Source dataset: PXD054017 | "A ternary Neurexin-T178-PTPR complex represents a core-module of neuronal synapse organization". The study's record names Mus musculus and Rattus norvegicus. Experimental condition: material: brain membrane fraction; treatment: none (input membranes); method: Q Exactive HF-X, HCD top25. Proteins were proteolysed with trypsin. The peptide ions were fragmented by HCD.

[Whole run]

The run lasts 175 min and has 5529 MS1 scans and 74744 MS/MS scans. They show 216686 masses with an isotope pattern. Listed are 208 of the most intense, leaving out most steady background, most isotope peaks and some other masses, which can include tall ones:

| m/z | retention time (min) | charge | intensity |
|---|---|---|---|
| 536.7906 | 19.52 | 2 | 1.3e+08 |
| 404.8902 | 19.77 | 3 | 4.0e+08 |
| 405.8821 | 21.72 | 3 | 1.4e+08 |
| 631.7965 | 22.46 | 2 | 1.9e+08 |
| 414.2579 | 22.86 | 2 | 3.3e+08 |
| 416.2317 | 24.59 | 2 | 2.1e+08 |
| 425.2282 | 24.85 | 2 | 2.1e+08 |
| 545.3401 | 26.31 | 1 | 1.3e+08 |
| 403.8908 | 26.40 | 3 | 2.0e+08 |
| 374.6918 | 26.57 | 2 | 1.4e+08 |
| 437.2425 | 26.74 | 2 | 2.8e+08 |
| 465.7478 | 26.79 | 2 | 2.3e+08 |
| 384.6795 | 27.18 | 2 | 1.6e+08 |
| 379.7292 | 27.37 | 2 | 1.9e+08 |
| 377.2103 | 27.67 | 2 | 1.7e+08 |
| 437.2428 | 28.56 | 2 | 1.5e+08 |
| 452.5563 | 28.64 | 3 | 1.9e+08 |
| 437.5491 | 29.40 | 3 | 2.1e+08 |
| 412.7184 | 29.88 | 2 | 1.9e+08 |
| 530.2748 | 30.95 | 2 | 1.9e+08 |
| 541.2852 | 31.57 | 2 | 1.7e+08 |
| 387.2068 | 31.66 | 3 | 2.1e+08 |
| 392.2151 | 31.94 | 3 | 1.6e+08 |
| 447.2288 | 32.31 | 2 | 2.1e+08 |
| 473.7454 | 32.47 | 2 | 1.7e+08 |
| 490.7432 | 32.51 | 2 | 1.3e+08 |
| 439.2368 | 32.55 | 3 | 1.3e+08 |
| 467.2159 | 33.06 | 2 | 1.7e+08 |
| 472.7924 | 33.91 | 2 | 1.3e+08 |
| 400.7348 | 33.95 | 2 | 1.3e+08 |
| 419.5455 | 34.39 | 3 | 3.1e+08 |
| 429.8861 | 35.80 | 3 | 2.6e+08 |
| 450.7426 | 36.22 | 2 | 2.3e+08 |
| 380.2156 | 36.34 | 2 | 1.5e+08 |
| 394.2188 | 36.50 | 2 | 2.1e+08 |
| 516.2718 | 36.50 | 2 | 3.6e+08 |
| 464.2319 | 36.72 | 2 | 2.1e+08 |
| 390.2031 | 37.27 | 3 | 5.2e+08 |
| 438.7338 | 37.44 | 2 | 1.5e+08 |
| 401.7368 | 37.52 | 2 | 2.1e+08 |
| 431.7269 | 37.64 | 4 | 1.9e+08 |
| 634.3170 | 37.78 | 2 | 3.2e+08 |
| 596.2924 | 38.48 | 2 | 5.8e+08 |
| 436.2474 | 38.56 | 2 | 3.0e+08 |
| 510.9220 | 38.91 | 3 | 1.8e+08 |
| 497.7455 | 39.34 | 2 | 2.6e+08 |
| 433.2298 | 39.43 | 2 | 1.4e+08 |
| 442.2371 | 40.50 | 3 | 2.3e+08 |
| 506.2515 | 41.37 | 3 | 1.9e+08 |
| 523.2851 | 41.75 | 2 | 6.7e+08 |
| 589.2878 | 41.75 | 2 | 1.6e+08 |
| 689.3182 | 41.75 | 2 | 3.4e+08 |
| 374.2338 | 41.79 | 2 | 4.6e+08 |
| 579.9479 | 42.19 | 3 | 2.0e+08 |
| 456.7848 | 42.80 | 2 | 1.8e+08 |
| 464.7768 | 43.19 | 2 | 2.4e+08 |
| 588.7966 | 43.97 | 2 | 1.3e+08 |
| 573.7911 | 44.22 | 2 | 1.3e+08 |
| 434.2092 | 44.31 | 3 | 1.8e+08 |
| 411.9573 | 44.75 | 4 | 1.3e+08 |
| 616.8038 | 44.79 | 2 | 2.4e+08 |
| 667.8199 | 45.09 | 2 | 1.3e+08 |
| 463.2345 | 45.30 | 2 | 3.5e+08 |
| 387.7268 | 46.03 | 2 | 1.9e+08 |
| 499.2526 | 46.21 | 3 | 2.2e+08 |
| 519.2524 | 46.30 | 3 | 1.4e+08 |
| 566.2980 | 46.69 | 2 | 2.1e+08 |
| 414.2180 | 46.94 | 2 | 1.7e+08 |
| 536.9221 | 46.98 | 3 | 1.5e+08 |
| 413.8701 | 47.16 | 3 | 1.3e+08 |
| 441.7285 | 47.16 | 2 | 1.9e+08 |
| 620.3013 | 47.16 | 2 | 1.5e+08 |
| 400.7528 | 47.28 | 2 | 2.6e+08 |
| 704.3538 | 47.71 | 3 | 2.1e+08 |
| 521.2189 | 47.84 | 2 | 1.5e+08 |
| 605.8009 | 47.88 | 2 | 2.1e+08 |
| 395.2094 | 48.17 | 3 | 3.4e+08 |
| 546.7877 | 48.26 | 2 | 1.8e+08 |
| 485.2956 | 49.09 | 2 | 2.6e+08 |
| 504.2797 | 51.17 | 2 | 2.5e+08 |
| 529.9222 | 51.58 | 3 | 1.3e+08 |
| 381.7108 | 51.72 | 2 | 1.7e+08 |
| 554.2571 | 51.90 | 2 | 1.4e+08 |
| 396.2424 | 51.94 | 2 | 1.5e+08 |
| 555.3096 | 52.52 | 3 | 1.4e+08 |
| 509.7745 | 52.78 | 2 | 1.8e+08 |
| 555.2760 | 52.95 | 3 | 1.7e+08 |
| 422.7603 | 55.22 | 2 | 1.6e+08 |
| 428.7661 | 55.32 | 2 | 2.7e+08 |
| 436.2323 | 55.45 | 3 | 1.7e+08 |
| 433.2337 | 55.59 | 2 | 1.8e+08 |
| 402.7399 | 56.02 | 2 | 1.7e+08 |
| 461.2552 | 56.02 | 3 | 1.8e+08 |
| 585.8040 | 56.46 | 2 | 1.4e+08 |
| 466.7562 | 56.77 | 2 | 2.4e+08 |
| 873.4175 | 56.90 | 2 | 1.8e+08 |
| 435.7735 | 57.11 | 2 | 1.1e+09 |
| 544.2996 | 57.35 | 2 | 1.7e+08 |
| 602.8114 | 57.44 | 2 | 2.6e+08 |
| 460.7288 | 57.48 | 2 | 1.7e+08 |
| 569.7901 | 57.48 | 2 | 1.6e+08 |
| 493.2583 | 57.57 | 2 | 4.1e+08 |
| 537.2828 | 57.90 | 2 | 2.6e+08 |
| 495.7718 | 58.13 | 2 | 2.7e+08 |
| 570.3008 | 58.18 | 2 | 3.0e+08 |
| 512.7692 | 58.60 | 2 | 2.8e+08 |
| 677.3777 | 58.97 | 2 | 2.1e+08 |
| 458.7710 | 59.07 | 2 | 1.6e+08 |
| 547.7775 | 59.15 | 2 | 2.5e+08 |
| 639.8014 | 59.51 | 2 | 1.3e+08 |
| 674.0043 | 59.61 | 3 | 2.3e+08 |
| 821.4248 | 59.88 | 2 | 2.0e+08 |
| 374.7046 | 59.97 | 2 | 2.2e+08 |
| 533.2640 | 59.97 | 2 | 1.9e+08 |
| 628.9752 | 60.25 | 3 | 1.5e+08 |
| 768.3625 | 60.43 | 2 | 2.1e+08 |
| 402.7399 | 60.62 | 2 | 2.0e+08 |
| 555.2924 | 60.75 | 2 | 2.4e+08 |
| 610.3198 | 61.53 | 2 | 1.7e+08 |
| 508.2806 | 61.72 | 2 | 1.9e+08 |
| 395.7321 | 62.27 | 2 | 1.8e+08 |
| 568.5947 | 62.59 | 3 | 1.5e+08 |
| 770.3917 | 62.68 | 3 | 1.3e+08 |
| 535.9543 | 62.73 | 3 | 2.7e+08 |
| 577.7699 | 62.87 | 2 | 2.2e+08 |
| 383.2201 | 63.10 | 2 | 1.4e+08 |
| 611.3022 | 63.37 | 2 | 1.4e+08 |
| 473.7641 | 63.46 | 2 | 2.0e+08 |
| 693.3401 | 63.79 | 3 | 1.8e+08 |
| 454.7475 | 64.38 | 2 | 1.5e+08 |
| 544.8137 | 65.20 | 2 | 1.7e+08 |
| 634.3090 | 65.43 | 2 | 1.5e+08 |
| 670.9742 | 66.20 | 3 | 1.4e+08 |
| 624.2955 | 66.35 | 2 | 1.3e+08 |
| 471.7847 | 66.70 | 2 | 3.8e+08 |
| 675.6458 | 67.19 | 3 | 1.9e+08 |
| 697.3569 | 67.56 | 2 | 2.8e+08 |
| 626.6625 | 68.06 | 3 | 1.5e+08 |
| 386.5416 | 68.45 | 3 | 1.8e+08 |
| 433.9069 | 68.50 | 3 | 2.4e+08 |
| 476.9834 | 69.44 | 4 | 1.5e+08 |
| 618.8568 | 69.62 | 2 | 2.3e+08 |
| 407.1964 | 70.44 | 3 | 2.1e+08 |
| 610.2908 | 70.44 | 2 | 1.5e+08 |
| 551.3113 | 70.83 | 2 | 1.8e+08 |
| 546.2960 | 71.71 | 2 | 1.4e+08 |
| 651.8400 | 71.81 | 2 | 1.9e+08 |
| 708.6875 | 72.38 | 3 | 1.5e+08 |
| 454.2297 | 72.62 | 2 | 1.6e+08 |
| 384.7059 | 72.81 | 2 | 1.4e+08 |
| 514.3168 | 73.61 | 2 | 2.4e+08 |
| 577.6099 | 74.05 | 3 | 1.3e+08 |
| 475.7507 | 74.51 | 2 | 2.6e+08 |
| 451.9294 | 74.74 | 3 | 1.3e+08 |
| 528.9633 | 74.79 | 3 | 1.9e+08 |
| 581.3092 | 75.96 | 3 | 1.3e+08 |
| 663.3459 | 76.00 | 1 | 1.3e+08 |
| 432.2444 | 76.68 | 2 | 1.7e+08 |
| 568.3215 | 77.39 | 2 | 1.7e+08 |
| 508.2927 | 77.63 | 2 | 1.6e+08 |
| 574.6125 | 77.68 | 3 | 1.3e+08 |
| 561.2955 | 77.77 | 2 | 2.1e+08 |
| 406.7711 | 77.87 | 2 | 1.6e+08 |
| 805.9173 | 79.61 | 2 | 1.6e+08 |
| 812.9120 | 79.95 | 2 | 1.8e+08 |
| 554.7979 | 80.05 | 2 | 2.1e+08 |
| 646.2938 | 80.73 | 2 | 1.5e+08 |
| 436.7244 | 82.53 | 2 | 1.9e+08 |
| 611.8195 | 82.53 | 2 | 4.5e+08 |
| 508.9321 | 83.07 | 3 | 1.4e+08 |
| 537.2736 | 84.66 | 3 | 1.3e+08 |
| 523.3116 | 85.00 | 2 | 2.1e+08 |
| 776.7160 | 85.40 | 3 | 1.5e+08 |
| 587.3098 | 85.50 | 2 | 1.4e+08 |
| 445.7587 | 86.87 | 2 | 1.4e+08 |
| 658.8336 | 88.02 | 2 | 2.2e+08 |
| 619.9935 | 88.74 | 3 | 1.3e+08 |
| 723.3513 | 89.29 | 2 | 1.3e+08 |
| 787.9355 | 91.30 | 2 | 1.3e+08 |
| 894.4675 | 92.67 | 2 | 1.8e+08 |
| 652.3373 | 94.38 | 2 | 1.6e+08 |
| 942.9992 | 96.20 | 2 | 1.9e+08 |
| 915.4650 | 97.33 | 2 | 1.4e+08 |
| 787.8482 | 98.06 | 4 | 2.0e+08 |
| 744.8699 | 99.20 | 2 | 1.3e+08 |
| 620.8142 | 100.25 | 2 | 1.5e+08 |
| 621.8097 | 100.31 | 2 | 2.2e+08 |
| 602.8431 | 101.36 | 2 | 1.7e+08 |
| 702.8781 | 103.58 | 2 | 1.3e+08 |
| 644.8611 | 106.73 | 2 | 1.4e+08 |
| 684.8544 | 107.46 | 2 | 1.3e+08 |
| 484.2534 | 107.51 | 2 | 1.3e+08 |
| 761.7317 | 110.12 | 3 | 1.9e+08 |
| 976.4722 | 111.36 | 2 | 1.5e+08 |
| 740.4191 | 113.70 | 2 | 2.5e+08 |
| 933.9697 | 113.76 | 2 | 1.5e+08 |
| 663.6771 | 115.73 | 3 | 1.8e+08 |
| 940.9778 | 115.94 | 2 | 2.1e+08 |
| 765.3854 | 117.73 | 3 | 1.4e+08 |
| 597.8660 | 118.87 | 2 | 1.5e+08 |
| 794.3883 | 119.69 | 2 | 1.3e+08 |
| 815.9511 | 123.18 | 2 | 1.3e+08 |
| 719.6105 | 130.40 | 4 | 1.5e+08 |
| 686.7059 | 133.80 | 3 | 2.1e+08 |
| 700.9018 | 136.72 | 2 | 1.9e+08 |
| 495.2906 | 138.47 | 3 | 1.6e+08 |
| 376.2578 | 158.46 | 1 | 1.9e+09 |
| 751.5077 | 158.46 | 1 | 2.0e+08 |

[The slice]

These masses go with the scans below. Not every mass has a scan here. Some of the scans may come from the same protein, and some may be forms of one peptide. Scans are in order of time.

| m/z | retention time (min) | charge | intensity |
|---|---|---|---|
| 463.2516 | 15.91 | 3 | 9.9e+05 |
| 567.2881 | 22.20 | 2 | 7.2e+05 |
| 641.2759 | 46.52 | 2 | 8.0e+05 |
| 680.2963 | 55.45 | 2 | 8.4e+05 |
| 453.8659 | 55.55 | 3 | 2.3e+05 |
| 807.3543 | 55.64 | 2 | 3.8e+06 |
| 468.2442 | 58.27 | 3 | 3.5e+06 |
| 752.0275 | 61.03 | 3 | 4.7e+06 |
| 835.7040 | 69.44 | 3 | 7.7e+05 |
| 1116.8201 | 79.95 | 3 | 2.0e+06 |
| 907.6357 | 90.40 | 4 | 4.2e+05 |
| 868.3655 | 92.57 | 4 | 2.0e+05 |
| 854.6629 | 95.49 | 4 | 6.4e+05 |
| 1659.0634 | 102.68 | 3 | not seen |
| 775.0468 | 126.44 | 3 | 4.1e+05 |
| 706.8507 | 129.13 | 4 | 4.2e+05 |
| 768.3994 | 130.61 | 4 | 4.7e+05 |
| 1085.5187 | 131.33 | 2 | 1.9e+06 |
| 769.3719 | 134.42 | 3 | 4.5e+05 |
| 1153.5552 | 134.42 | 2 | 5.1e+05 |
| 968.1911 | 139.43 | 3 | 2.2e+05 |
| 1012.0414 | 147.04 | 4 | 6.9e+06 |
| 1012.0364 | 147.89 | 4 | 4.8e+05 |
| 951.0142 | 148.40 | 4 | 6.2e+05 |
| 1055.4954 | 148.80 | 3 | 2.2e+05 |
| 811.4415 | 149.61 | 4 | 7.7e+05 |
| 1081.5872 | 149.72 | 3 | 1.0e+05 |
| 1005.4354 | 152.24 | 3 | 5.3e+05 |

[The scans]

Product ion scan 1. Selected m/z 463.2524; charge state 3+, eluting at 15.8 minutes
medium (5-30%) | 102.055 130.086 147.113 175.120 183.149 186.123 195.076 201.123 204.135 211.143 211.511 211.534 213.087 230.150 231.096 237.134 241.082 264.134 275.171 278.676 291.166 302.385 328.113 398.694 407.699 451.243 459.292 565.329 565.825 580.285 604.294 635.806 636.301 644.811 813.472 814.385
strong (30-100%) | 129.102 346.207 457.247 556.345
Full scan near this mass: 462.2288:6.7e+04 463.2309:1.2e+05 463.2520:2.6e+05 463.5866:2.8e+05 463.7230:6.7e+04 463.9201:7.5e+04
Fragment matches: 147.113: y1 +K | 204.135: y2 +G | 275.171: y3 +A | 346.207: y4 +A | 459.292: y5 +L | 230.150: y5++ | 556.345: y6 +P | 278.676: y6++ | 813.472: y8 +KE | 565.329: y11++ +STK | 129.102: y1-H2O | 130.086: y1-NH3 | 186.123: y2-H2O | 241.082: b2-H2O | 328.113: b3-H2O | 814.385: b7-H2O | 407.699: b7-H2O++ | 102.055: a1 | 231.096: a2 | 457.247: prec-H2O+++ | 183.149: PL-CO internal | 211.143: PL internal | 565.825: y11++ isotope
Putative peptide: EESTKKEPLAAGK
ID confidence: almost certain, 99%

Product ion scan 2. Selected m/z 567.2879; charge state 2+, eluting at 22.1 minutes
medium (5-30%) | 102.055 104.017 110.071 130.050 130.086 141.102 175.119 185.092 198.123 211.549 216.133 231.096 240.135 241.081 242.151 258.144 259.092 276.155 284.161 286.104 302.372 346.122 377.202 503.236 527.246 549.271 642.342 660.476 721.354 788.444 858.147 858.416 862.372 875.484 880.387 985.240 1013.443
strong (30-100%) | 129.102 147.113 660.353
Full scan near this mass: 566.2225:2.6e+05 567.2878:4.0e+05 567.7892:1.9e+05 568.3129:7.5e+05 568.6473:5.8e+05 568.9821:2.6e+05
Fragment matches: 147.113: y1 +K | 276.155: y2 +E | 377.202: y3 +T | 660.353: y6 +PSV | 788.444: y7 +K | 875.484: y8 +S | 130.050: b1 +(+27.99)-T | 259.092: b2 +E | 346.122: b3 +S | 858.416: b8 | 129.102: y1-H2O | 130.086: y1-NH3 | 258.144: y2-H2O | 642.342: y6-H2O | 241.081: b2-H2O | 102.055: a1 | 231.096: a2 | 185.092: PS internal | 198.123: SK-H2O internal | 216.133: SK internal | 284.161: PSV internal
Putative peptide: (+27.99)-TESKPSVTEK
ID confidence: more likely than not, 80%
Other contenders: T(+27.99)ESKPSVTEK [less likely, 5%]

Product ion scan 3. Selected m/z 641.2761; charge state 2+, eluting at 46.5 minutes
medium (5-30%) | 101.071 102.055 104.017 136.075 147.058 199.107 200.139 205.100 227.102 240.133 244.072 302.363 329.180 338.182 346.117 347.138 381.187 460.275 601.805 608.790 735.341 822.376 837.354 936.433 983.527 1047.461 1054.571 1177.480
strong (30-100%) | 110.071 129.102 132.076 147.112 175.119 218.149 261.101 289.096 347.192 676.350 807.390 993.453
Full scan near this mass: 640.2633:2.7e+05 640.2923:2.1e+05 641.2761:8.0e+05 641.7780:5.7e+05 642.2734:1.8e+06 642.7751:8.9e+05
Fragment matches: 147.112: y1 +K | 218.149: y2 +A | 347.192: y3 +E | 460.275: y4 +I | 676.350: y6 +SE | 807.390: y7 +M | 936.433: y8 +E | 993.453: y9 +G | 289.096: b2 +NC(+71.04) | 346.117: b3 +G | 129.102: y1-H2O | 200.139: y2-H2O | 329.180: y3-H2O | 261.101: a2 | 102.055: imm(E)
Putative peptide: NC(+71.04)GEMSEIEAK
ID confidence: more likely than not, 75%

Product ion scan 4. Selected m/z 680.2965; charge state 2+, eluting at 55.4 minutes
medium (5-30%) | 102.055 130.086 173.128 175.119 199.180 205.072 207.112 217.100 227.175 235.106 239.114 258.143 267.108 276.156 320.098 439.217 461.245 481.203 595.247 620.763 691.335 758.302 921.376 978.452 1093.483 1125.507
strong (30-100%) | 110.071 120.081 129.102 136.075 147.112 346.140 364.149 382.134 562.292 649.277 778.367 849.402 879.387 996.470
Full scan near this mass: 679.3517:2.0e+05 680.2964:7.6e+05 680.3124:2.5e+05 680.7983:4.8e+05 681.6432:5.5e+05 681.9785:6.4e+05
Fragment matches: 147.112: y1 +K | 276.156: y2 +E | 439.217: y3 +Y | 879.387: y7 | 978.452: y8 +V | 1093.483: y9 +D | 267.108: b2 +(+27.99)-TH | 382.134: b3 +D | 481.203: b4 +V | 595.247: b6 +GG | 758.302: b7 +Y | 921.376: b8 +Y | 129.102: y1-H2O | 130.086: y1-NH3 | 258.143: y2-H2O | 102.055: a1 | 239.114: a2 | 110.071: imm(H) | 136.075: imm(Y)
Putative peptide: (+27.99)-THDVGGYYYEK
ID confidence: highly likely, 85%
Other contenders: T(+27.99)HDVGGYYYEK [less likely, 5%]

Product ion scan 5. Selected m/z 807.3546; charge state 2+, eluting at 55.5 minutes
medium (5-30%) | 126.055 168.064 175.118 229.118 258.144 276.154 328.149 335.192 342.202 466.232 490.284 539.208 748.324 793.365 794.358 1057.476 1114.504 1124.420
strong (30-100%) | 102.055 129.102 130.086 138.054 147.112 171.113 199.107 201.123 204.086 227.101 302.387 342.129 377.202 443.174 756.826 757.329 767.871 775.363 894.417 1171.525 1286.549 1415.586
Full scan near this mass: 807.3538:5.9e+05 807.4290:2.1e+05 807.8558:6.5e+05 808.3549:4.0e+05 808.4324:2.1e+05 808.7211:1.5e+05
Fragment matches: 147.112: y1 +K | 276.154: y2 +E | 377.202: y3 +T | 490.284: y4 +I | 793.365: y6 +C(+57.02)E(+14.02) | 894.417: y7 +T | 1057.476: y8 +Y | 1114.504: y9 +G | 1171.525: y10 +G | 1286.549: y11 +D | 1415.586: y12 +E | 756.826: y13++ +P | 199.107: b2 +TP | 328.149: b3 +E | 443.174: b4 +D | 1124.420: b10 | 129.102: y1-H2O | 130.086: y1-NH3 | 258.144: y2-H2O | 775.363: y6-H2O | 539.208: b6-H2O | 171.113: a2 | 227.101: PE internal | 342.129: PED internal | 102.055: imm(E) | 757.329: y13++ isotope | 794.358: y6 isotope
Putative peptide: TPEDGGYTC(+57.02)E(+14.02)ITEK
ID confidence: highly likely, 90%

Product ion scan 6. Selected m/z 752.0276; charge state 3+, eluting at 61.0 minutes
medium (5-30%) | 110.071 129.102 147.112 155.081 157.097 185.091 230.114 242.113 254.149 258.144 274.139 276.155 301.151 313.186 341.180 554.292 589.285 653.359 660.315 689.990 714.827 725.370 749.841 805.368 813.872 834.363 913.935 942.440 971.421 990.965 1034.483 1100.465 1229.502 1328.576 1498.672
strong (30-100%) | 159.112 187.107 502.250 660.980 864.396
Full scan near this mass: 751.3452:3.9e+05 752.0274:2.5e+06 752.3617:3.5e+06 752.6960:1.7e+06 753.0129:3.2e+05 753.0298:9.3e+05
Fragment matches: 147.112: y1 +K | 276.155: y2 +E | 502.250: y4 +PE | 589.285: y5 +S | 660.315: y6 +A | 834.363: y7 +C(+71.04) | 971.421: y8 +H | 1100.465: y9 +E | 1229.502: y10 +E | 1328.576: y11 +V | 1498.672: y13 +AV | 749.841: y13++ | 813.872: y14++ +Q | 864.396: y15++ +T | 913.935: y16++ +V | 942.440: y17++ +G | 990.965: y18++ +P | 660.980: y18+++ | 1034.483: y19++ +S | 689.990: y19+++ | 187.107: b2 +SV | 274.139: b3 +S | 129.102: y1-H2O | 258.144: y2-H2O | 159.112: a2 | 155.081: PG internal | 157.097: GV internal | 185.091: SP internal | 230.114: TQ internal | 242.113: SPG internal | 254.149: PGV internal | 301.151: TQA internal | 341.180: VSPG internal | 554.292: PGVTQA internal | 110.071: imm(H)
Putative peptide: SVSPGVTQAVVEEHC(+71.04)ASPEEK
ID confidence: highly likely, 90%

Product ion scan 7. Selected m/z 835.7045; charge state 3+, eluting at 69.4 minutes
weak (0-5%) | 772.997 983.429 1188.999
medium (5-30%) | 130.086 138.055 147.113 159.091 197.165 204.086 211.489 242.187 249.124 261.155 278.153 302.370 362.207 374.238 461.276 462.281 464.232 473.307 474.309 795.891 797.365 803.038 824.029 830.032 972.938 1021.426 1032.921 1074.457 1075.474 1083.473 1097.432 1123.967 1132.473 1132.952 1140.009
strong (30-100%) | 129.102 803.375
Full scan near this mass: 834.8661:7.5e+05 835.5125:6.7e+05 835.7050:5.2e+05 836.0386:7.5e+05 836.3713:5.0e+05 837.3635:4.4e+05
Fragment matches: 147.113: y1 +K | 278.153: y2 +M | 464.232: y3 +W | 1132.473: y19++ | 1188.999: y20++ +I | 242.187: b2 +KI | 1021.426: b18++ | 129.102: y1-H2O | 130.086: y1-NH3 | 983.429: y17-H3PO4++ | 1083.473: y19-H3PO4++ | 1140.009: y20-H3PO4++ | 803.038: prec-H3PO4+++ | 830.032: prec-NH3+++ | 159.091: imm(W) | 803.375: prec-H3PO4+++ isotope
Putative peptide: KIAELEEERSQGS(+79.97)TSNSDWMK
ID confidence: less likely, 25%
Other contenders: KIAELEEERSQGSTS(+79.97)NSDWMK [less likely, 25%]; KIAELEEERSQGSTSNS(+79.97)DWMK [less likely, 15%]; KIAELEEERS(+79.97)QGSTSNSDWMK [less likely, 15%]

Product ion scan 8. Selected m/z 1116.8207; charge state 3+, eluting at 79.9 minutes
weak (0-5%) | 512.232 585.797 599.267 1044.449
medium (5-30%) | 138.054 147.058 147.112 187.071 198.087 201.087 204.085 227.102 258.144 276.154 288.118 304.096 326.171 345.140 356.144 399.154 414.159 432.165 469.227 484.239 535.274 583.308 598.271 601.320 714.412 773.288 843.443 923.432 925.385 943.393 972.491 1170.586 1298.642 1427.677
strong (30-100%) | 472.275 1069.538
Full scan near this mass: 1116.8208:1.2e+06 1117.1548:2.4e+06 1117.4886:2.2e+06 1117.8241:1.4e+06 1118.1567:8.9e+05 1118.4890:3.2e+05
Fragment matches: 147.112: y1 +K | 276.154: y2 +E | 472.275: y4 +PV | 601.320: y5 +E | 714.412: y6 +L | 843.443: y7 +E | 972.491: y8 +E | 1069.538: y9 +P | 535.274: y9++ | 1170.586: y10 +T | 585.797: y10++ | 1298.642: y11 +Q | 1427.677: y12 +E | 345.140: b4 | 432.165: b5 +S | 773.288: b8 +PDE | 943.393: b10 +GI | 1044.449: b11 +T | 258.144: y2-H2O | 583.308: y5-H2O | 198.087: b3-H2O | 414.159: b5-H2O | 925.385: b10-H2O | 187.071: EG internal | 201.087: AE internal | 227.102: PE internal | 288.118: SAE internal | 304.096: EC(+71.04) internal | 326.171: EPV internal | 356.144: PEE internal | 399.154: PDEG internal | 469.227: PEEL internal | 512.232: PDEGI internal | 598.271: PEELE internal | 599.267: PEELE internal isotope
Putative peptide: GSAESPDEGITTTEGEGEC(+71.04)EQTPEELEPVEK
ID confidence: more likely than not, 65%

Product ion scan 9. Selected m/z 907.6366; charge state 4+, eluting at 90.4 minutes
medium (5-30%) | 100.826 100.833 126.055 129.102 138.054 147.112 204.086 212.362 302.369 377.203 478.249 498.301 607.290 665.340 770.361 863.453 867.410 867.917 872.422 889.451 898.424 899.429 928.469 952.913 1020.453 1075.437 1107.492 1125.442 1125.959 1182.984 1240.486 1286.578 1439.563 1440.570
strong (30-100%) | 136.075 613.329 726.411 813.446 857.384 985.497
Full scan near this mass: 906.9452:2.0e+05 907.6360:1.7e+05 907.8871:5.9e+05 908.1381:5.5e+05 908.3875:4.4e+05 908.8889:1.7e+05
Fragment matches: 147.112: y1 +K | 377.203: y3 +TE | 478.249: y4 +T | 607.290: y5 +E | 770.361: y6 +Y | 857.384: y7 +S | 1020.453: y8 +Y | 1107.492: y9 +S | 1439.563: y12 +GDC(+57.02) | 952.913: y17++ | 1125.442: y20++ +TED | 1182.984: y21++ +D | 1240.486: y22++ +D | 498.301: b4 | 613.329: b5 +D | 726.411: b6 +I | 813.446: b7 +S | 928.469: b8 +N(+0.98) | 985.497: b9 +G | 129.102: y1-H2O | 136.075: imm(Y) | 1125.959: y20++ isotope | 1440.570: y12 isotope
Putative peptide: RLLDDISN(+0.98)GYDDTEDGGHTLGDC(+57.02)SYSYETTEK
ID confidence: almost certain, 98%

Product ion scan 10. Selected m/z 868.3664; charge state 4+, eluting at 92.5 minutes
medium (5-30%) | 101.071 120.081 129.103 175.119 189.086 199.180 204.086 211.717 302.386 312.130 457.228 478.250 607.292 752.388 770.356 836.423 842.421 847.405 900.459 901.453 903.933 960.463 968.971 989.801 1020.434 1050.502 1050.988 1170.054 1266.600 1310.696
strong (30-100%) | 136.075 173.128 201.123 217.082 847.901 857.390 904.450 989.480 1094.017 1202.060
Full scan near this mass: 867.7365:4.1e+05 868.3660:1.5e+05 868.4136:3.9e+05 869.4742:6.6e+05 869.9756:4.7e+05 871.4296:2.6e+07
Relative to scan 9, this peptide measures about 157.08 Da lighter. Recurring here: scan 9's y4, y5, y6 and y7.
Fragment matches: 478.250: y4 | 607.292: y5 +E | 770.356: y6 +Y | 857.390: y7 +S | 457.228: b4 | 129.103: y1-H2O | 199.180: a2 | 136.075: imm(Y)
Putative peptide: LLDDISNGYDDTEDGGHTLGDC(+57.02)SYSYETTEK
ID confidence: about even, 60%

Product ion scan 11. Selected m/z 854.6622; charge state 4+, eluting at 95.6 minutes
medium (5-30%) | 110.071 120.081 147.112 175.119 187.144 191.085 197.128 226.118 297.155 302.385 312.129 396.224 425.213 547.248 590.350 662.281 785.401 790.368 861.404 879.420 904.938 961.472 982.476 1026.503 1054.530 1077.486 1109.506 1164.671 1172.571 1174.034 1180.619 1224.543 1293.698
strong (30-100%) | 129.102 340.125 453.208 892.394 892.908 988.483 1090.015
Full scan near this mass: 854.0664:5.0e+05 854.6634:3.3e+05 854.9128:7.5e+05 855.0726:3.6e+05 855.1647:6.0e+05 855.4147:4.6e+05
Fragment matches: 175.119: y1 +R | 547.248: y4 +ENE | 662.281: y5 +D | 790.368: y6 +K | 861.404: y7 +A | 1077.486: y9 +SE | 1224.543: y10 +F | 1090.015: y19++ | 988.483: y26+++ | 340.125: b3 +(+27.99)-SSH | 453.208: b4 +L | 879.420: b8 | 1109.506: b10 +TE | 312.129: a3 | 425.213: a4 | 197.128: VP internal | 226.118: PQ internal | 297.155: PQA internal | 396.224: PQAV internal | 110.071: imm(H) | 120.081: imm(F)
Putative peptide: (+27.99)-SSHLPTEVTEKPQAVPVSFEFSEAKDENER
ID confidence: less likely, 10%
Other contenders: S(+27.99)SHLPTEVTEKPQAVPVSFEFSEAKDENER [less likely, 10%]; SS(+27.99)HLPTEVTEKPQAVPVSFEFSEAKDENER [less likely, 10%]

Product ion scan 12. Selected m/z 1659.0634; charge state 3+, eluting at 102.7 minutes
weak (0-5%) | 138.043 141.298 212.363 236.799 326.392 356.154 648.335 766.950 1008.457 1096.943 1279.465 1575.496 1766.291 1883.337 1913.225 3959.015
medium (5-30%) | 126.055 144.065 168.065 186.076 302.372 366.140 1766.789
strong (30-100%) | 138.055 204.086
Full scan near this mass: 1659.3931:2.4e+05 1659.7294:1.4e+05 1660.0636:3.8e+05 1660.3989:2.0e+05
Fragment matches: no ion series assigned
Putative peptide: unknown

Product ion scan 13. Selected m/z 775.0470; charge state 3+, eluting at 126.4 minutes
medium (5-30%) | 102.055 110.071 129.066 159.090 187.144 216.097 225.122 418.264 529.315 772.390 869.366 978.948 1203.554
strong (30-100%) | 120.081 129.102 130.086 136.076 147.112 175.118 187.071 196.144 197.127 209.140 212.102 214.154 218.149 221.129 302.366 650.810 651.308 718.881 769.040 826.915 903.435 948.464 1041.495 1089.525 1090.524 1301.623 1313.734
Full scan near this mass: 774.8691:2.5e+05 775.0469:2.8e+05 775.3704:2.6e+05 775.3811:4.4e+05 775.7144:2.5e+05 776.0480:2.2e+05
Fragment matches: 147.112: y1 +K | 218.149: y2 +A | 418.264: y4 +SL | 718.881: y12++ | 826.915: y14++ +TD | 948.464: y16++ +NE | 1041.495: y18++ +GE | 129.102: y1-H2O | 130.086: y1-NH3 | 1089.525: y19-NH3++ | 225.122: b2-NH3 | 869.366: b8-H2O | 214.154: a2 | 769.040: prec-H2O+++ | 187.071: GE internal | 102.055: imm(E) | 120.081: imm(F)
Putative peptide: QIGENETDERFQDVLMSLAK
ID confidence: highly likely, 90%

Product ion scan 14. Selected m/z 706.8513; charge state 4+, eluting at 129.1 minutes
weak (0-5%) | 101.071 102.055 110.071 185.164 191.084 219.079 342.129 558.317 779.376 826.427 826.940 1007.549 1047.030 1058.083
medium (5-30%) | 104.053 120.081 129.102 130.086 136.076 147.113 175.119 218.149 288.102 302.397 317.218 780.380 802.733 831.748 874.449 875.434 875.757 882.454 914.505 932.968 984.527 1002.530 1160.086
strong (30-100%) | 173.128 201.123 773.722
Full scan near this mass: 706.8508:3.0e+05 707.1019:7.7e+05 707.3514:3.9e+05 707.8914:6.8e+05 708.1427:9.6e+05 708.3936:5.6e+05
Fragment matches: 147.113: y1 +K | 218.149: y2 +A | 317.218: y3 +V | 874.449: y8 | 558.317: y10++ +LK | 882.454: y15++ | 932.968: y16++ +T | 1047.030: y18++ +DL | 1160.086: y20++ +PE | 773.722: y20+++ | 802.733: y21+++ +S | 831.748: y22+++ +S | 201.123: b2 +SL | 129.102: y1-H2O | 130.086: y1-NH3 | 984.527: y9-H2O | 173.128: a2 | 191.084: MS-CO internal | 219.079: MS internal | 342.129: PED internal | 102.055: imm(E) | 104.053: imm(M) | 120.081: imm(F)
Putative peptide: SLMSSPEDLTKDFEELKAEEIDVAK
ID confidence: almost certain, 99%

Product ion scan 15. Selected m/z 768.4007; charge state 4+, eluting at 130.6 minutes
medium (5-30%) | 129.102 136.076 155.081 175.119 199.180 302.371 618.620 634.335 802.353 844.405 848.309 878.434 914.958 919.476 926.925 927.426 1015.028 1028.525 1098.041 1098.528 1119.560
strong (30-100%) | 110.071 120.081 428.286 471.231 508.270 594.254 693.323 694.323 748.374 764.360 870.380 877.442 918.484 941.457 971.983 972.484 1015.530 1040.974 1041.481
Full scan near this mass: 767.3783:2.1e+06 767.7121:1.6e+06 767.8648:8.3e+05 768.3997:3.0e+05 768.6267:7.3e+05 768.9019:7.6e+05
Fragment matches: no ion series assigned
Putative peptide: not identified

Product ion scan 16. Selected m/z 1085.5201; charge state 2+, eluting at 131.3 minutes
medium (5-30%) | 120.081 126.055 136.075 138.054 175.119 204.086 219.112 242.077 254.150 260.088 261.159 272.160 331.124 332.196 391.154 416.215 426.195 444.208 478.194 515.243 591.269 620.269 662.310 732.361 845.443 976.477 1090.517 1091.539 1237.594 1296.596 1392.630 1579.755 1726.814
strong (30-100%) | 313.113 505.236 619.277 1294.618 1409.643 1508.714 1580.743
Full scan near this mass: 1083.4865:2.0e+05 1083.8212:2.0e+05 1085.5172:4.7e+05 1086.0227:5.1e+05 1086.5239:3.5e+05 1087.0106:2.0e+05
Fragment matches: 175.119: y1 +R | 505.236: y5 | 619.277: y6 +N | 732.361: y7 +I | 845.443: y8 +L | 976.477: y9 +M | 1090.517: y10 +N | 1237.594: y11 +F | 1294.618: y12 +G | 1409.643: y13 +N(+0.98) | 1508.714: y14 +V | 1579.755: y15 +A | 1726.814: y16 +F | 260.088: b3 +GDS | 331.124: b4 +A | 444.208: b5 +L | 591.269: b6 +F | 662.310: b7 +A | 1392.630: y13-NH3 | 242.077: b3-H2O | 313.113: b4-H2O | 426.195: b5-H2O | 416.215: a5 | 219.112: FA internal | 254.150: SAL-H2O internal | 261.159: LF internal | 272.160: SAL internal | 332.196: ALF internal | 120.081: imm(F) | 1091.539: y10 isotope | 1580.743: y15 isotope
Putative peptide: GDSALFAVN(+0.98)GFNMLINGGSER
ID confidence: about even, 40%

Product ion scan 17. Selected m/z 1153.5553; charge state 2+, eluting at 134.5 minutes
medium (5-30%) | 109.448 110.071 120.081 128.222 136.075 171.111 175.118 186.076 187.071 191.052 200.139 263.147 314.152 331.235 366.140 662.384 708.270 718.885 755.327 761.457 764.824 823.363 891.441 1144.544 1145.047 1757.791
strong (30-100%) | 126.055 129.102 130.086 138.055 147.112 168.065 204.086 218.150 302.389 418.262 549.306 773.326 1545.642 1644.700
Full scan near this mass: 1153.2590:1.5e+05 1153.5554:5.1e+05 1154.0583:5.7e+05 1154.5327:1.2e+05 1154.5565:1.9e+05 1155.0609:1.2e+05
Relative to scan 13, the neutral mass is about 17.02 Da lighter. Recurring here: scan 13's y1, y2, y4 and y12++.
Fragment matches: 147.112: y1 +K | 218.150: y2 +A | 331.235: y3 +L | 418.262: y4 +S | 549.306: y5 +M | 662.384: y6 +L | 761.457: y7 +V | 718.885: y12++ | 891.441: y15++ +ETD | 755.327: b7 | 1545.642: b13 | 773.326: b13++ | 1644.700: b14 +V | 1757.791: b15 +L | 129.102: y1-H2O | 130.086: y1-NH3 | 200.139: y2-H2O | 1144.544: prec-H2O++ | 1145.047: prec-NH3++ | 171.111: IG internal | 187.071: GE internal | 120.081: imm(F)
Putative peptide: (-17.03)-QIGENETDERFQDVLMSLAK
ID confidence: almost certain, 99%

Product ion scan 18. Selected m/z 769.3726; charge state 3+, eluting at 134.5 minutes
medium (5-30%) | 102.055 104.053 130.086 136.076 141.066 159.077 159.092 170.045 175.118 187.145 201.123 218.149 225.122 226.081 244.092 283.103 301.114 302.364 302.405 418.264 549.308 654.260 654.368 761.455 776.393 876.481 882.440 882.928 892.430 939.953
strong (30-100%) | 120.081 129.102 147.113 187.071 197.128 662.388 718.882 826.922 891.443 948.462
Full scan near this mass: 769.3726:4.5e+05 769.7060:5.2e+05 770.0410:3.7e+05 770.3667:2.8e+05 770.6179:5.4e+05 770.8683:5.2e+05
Same neutral mass as scan 17, in a different charge state and at about the same time. Shared peaks include that scan's y1, y2, y4, y5, y6, y7, y12++ and y15++.
Fragment matches: 147.113: y1 +K | 218.149: y2 +A | 418.264: y4 +SL | 549.308: y5 +M | 662.388: y6 +L | 761.455: y7 +V | 876.481: y8 +D | 654.368: y11++ +RFQ | 718.882: y12++ +E | 776.393: y13++ +D | 826.922: y14++ +T | 891.443: y15++ +E | 948.462: y16++ +N | 225.122: b2 +(-17.03)-QI | 654.260: b6 | 129.102: y1-H2O | 130.086: y1-NH3 | 201.123: y2-NH3 | 882.440: y15-H2O++ | 882.928: y15-NH3++ | 939.953: y16-NH3++ | 197.128: a2 | 159.077: GE-CO internal | 187.071: GE internal | 226.081: EN-H2O internal | 244.092: EN internal | 283.103: GEN-H2O internal | 301.114: GEN internal | 102.055: imm(E) | 104.053: imm(M) | 120.081: imm(F)
Putative peptide: (-17.03)-QIGENETDERFQDVLMSLAK
ID confidence: almost certain, 99%

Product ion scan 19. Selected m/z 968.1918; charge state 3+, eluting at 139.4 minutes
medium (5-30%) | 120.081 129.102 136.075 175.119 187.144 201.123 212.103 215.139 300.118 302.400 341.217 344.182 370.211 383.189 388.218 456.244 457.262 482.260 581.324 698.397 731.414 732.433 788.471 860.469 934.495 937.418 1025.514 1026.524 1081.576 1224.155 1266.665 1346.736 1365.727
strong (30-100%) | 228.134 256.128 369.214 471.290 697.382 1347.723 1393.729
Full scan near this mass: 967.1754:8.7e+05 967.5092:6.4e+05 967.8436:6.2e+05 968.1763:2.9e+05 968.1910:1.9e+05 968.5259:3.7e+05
Fragment matches: 471.290: y4 | 697.382: y6 +PE | 1393.729: y12 | 860.469: y15++ +LNV | 1224.155: y22++ | 256.128: b2 +(+27.99)-NL | 369.214: b3 +I | 456.244: b4 +S | 129.102: y1-H2O | 228.134: a2 | 341.217: a3 | 201.123: IS internal | 212.103: PN internal | 300.118: SPD internal | 383.189: PDLG internal | 482.260: PDLGV internal | 581.324: PDLGVV internal | 120.081: imm(F) | 698.397: y6 isotope
Putative peptide: (+27.99)-NLISPDLGVVFLNVPENLKDPEPNIK
ID confidence: less likely, 35%

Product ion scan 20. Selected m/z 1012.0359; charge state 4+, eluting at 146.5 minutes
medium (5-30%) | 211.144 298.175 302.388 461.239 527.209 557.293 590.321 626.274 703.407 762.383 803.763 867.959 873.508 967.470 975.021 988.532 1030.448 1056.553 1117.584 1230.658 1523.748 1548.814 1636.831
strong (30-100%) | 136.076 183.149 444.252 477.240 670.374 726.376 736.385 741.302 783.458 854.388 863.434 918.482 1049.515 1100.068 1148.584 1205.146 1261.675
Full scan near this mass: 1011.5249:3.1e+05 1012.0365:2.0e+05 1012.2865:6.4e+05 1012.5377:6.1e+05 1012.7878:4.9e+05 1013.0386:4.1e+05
Fragment matches: 444.252: y4 | 726.376: y7 +PAN | 863.434: y8 +H | 1049.515: y9 +W | 1148.584: y10 +V | 1261.675: y11 +I | 1548.814: y14 +SSL | 867.959: y16++ +SV | 918.482: y17++ +T | 975.021: y18++ +L | 1056.553: y19++ +Y | 1100.068: y20++ +S | 1205.146: y22++ +PI | 803.763: y22+++ | 557.293: b5 | 670.374: b6 +I | 783.458: b7 +L | 1523.748: b14 | 762.383: b14++ | 1636.831: b15 +I | 183.149: LP-CO internal | 211.144: LP internal | 298.175: PIS internal | 461.239: PISY internal | 527.209: PN(+0.98)GQE internal | 626.274: PN(+0.98)GQEV internal | 136.076: imm(Y)
Putative peptide: DKAELILPN(+0.98)GQEVDIPISYLTSVSSLIVWHPANPAEK
ID confidence: more likely than not, 65%
Other contenders: DKAELILPNGQ(+0.98)EVDIPISYLTSVSSLIVWHPANPAEK [less likely, 5%]

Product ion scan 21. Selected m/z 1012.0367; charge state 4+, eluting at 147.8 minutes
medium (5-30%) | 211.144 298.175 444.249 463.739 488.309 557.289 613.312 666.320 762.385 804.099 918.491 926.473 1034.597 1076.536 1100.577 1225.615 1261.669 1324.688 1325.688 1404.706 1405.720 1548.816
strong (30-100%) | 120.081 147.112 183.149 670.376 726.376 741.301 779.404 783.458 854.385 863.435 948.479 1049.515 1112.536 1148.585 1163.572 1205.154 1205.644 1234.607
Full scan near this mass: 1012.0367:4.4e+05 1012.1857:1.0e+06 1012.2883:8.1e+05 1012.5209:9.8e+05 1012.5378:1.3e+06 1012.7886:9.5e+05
Fragment matches: 147.112: y1 +K | 444.249: y4 +PAE | 726.376: y7 +PAN | 863.435: y8 +H | 1049.515: y9 +W | 1148.585: y10 +V | 1261.669: y11 +I | 1548.816: y14 +SSL | 918.491: y17++ +TSV | 1205.154: y22++ | 557.289: b5 | 670.376: b6 +I | 783.458: b7 +L | 762.385: b14++ | 183.149: LP-CO internal | 211.144: LP internal | 298.175: PIS internal | 1205.644: y22++ isotope
Putative peptide: DKAELILPN(+0.98)GQEVDIPISYLTSVSSLIVWHPANPAEK
ID confidence: more likely than not, 70%
Other contenders: DKAELILPNGQ(+0.98)EVDIPISYLTSVSSLIVWHPANPAEK [less likely, 5%]

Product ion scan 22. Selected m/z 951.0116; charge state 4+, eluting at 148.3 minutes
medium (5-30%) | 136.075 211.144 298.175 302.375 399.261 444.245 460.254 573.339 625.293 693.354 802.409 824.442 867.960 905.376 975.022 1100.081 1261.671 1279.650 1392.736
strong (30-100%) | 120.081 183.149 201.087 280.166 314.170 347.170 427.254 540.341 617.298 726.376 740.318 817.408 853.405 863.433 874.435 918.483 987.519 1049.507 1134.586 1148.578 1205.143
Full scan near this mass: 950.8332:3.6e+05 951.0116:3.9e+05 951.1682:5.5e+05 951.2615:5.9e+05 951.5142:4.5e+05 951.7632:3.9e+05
Fragment matches: 444.245: y4 | 726.376: y7 +PAN | 863.433: y8 +H | 1049.507: y9 +W | 1148.578: y10 +V | 1261.671: y11 +I | 824.442: y15++ | 867.960: y16++ +S | 918.483: y17++ +T | 975.022: y18++ +L | 1100.081: y20++ +SY | 1205.143: y22++ +PI | 201.087: b2 +AE | 314.170: b3 +L | 427.254: b4 +I | 540.341: b5 +L | 1279.650: b12 | 1392.736: b13 +I | 399.261: a4 | 183.149: LP-CO internal | 211.144: LP internal | 280.166: PIS-H2O internal | 298.175: PIS internal | 625.293: PNGQEV internal | 136.075: imm(Y)
Putative peptide: AELILPNGQEVDIPISYLTSVSSLIVWHPANPAEK
ID confidence: almost certain, 99%

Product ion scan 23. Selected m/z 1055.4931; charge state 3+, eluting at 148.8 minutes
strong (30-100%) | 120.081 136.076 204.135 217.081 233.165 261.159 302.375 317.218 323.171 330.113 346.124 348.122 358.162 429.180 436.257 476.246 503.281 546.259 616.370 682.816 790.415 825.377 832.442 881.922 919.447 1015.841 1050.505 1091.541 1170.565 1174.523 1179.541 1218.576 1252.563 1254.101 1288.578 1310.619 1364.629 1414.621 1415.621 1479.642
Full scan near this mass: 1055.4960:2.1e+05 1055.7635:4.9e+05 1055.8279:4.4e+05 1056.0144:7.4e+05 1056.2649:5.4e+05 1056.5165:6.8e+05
Fragment matches: no ion series assigned
Putative peptide: unassigned
Seems to contain ions of: FILGEEDDSPAPPQLFTELDELLAVDGQEMEWKETAR (4+, m/z 1055.51): 261.159: b2 | 476.246: y4 | 790.415: y6 | 1050.505: y8 | 1174.523: b11 | 1179.541: y9 | 1364.629: y11 | 1479.642: y12

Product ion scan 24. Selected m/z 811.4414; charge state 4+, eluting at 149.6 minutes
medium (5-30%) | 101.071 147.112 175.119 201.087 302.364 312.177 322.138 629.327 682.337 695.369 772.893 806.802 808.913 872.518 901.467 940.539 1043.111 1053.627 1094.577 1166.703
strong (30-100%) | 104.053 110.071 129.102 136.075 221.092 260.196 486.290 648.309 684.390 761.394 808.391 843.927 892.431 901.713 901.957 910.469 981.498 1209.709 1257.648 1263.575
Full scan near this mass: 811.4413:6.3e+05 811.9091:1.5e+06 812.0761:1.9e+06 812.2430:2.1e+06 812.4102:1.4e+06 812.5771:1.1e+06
Fragment matches: 147.112: y1 +K | 260.196: y2 +L | 486.290: y4 +PE | 684.390: y6 +PT | 940.539: y8 +QK | 1053.627: y9 +L | 1166.703: y10 +I | 872.518: y15++ | 1043.111: y18++ +DLL | 1209.709: y21++ +GYL | 806.802: y21+++ | 221.092: b2 +YG | 322.138: b3 +T | 129.102: y1-H2O | 101.071: imm(Q) | 110.071: imm(H) | 136.075: imm(Y)
Putative peptide: YGTEC(+57.02)TLGYLDLLEHVLVILQKPTPELK
ID confidence: highly likely, 90%

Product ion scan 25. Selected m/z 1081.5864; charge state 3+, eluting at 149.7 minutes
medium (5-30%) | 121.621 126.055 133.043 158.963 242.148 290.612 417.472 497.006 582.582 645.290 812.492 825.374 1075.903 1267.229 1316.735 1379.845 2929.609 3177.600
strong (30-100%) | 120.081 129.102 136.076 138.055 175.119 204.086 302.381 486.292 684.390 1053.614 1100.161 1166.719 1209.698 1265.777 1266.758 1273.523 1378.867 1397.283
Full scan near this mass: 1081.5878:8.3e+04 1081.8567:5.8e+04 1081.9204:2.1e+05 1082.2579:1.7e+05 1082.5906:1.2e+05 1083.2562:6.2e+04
The same neutral mass as scan 24, in a different charge state and at about the same time. Shared peaks include scan 24's y4, y6, y9, y10 and y21++.
Fragment matches: 486.292: y4 | 684.390: y6 +PT | 812.492: y7 +K | 1053.614: y9 +LQ | 1166.719: y10 +I | 1265.777: y11 +V | 1378.867: y12 +L | 1209.698: y21++ | 1316.735: y23++ +TL | 825.374: b7 | 1273.523: b11 | 129.102: y1-H2O | 1075.903: prec-NH3+++ | 242.148: LQ internal | 133.043: imm(C(cam)) | 136.076: imm(Y)
Putative peptide: YGTEC(+57.02)TLGYLDLLEHVLVILQKPTPELK
ID confidence: highly likely, 90%

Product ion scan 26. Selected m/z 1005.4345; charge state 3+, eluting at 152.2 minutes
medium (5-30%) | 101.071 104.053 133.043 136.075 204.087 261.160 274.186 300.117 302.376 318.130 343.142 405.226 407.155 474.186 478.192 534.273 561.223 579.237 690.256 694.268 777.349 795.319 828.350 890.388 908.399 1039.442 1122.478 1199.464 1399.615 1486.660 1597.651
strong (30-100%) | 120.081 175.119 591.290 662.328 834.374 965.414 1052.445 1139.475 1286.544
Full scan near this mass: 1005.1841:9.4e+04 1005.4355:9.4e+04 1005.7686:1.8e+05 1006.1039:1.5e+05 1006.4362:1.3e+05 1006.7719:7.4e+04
Fragment matches: 175.119: y1 +R | 274.186: y2 +V | 405.226: y3 +M | 534.273: y4 +E | 591.290: y5 +G | 662.328: y6 +A | 777.349: y7 +D | 834.374: y8 +G | 965.414: y9 +M | 1052.445: y10 +S | 1139.475: y11 +S | 1286.544: y12 +F | 1486.660: y14 +SI | 407.155: b3 +YDQ | 478.192: b4 +A | 579.237: b5 +T | 694.268: b6 +D | 795.319: b7 +T | 908.399: b8 +I | 1039.442: b9 +M | 1199.464: b10 +C(+57.02) | 561.223: b5-H2O | 890.388: b8-H2O | 1597.651: b14-H2O | 261.160: IF internal | 300.117: TDT-H2O internal | 318.130: TDT internal | 101.071: imm(Q) | 104.053: imm(M) | 120.081: imm(F) | 133.043: imm(C(cam)) | 136.075: imm(Y)
Putative peptide: YDQATDTIMC(+57.02)VTESIFSSMGDAGEMVR
ID confidence: almost certain, 99%

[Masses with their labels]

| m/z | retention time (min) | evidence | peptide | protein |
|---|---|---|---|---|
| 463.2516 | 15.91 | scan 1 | EESTKKEPLAAGK | Map1b |
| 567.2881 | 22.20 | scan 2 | (+27.99)-TESKPSVTEK (site uncertain) | Map1b |
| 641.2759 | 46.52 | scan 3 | NC(+71.04)GEMSEIEAK (uncertain) | Tln2, if the peptide is right |
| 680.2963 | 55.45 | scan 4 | (+27.99)-THDVGGYYYEK (site uncertain) | Map1b |
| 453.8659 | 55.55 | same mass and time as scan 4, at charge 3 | (+27.99)-THDVGGYYYEK (site uncertain) | Map1b |
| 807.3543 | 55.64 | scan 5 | TPEDGGYTC(+57.02)E(+14.02)ITEK | Map1b |
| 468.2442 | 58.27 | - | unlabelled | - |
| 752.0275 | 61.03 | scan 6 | SVSPGVTQAVVEEHC(+71.04)ASPEEK | Map1b |
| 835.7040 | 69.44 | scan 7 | KIAELEEERSQGS(+79.97)TSNSDWMK (only a guess) | Map1b, if the peptide is right |
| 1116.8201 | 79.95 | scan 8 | GSAESPDEGITTTEGEGEC(+71.04)EQTPEELEPVEK (uncertain) | Map1b, if the peptide is right |
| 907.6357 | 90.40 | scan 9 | RLLDDISN(+0.98)GYDDTEDGGHTLGDC(+57.02)SYSYETTEK | Map1b |
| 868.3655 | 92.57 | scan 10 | LLDDISNGYDDTEDGGHTLGDC(+57.02)SYSYETTEK (uncertain) | Map1b, if the peptide is right |
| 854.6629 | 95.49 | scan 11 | (+27.99)-SSHLPTEVTEKPQAVPVSFEFSEAKDENER (only a guess) | Map1b, if the peptide is right |
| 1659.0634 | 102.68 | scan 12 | unlabelled | - |
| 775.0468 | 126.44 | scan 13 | QIGENETDERFQDVLMSLAK | Tln2 |
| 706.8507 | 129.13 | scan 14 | SLMSSPEDLTKDFEELKAEEIDVAK | Map1b |
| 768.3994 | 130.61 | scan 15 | unlabelled | - |
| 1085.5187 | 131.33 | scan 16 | GDSALFAVN(+0.98)GFNMLINGGSER (only a guess) | Map1b, if the peptide is right |
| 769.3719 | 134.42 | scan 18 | (-17.03)-QIGENETDERFQDVLMSLAK | Tln2 |
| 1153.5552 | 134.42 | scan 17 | (-17.03)-QIGENETDERFQDVLMSLAK | Tln2 |
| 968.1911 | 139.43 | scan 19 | (+27.99)-NLISPDLGVVFLNVPENLKDPEPNIK (only a guess) | Map1b, if the peptide is right |
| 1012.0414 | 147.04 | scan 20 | DKAELILPN(+0.98)GQEVDIPISYLTSVSSLIVWHPANPAEK (uncertain) | Map1b, if the peptide is right |
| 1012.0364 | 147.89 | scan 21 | DKAELILPN(+0.98)GQEVDIPISYLTSVSSLIVWHPANPAEK (uncertain) | Map1b, if the peptide is right |
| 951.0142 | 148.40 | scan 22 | AELILPNGQEVDIPISYLTSVSSLIVWHPANPAEK | Map1b |
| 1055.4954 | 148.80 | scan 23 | unlabelled | - |
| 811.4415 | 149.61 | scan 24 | YGTEC(+57.02)TLGYLDLLEHVLVILQKPTPELK | Tln2 |
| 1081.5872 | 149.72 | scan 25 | YGTEC(+57.02)TLGYLDLLEHVLVILQKPTPELK | Tln2 |
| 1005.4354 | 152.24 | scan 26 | YDQATDTIMC(+57.02)VTESIFSSMGDAGEMVR | Tln2 |

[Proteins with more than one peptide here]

- Scans 1, 2, 4, 5, 6, 9, 14 and 22: 8 peptides of Microtubule-associated protein 1B (Map1b, P14873). These scans cover residues 449-483, 596-605, 760-772, 825-849, 1291-1311, 1894-1904, 1928-1941 and 1978-2009 of its 2464 residues. Scans 7, 8, 10, 11, 16, 19, 20 and 21 may belong here too.
- Scans 13, 17, 18, 24, 25 and 26: 3 peptides of Talin-2 (Tln2, Q71LX4). These scans cover residues 658-677, 802-828 and 2151-2178 of its 2375 residues. Scan 3 may belong here too.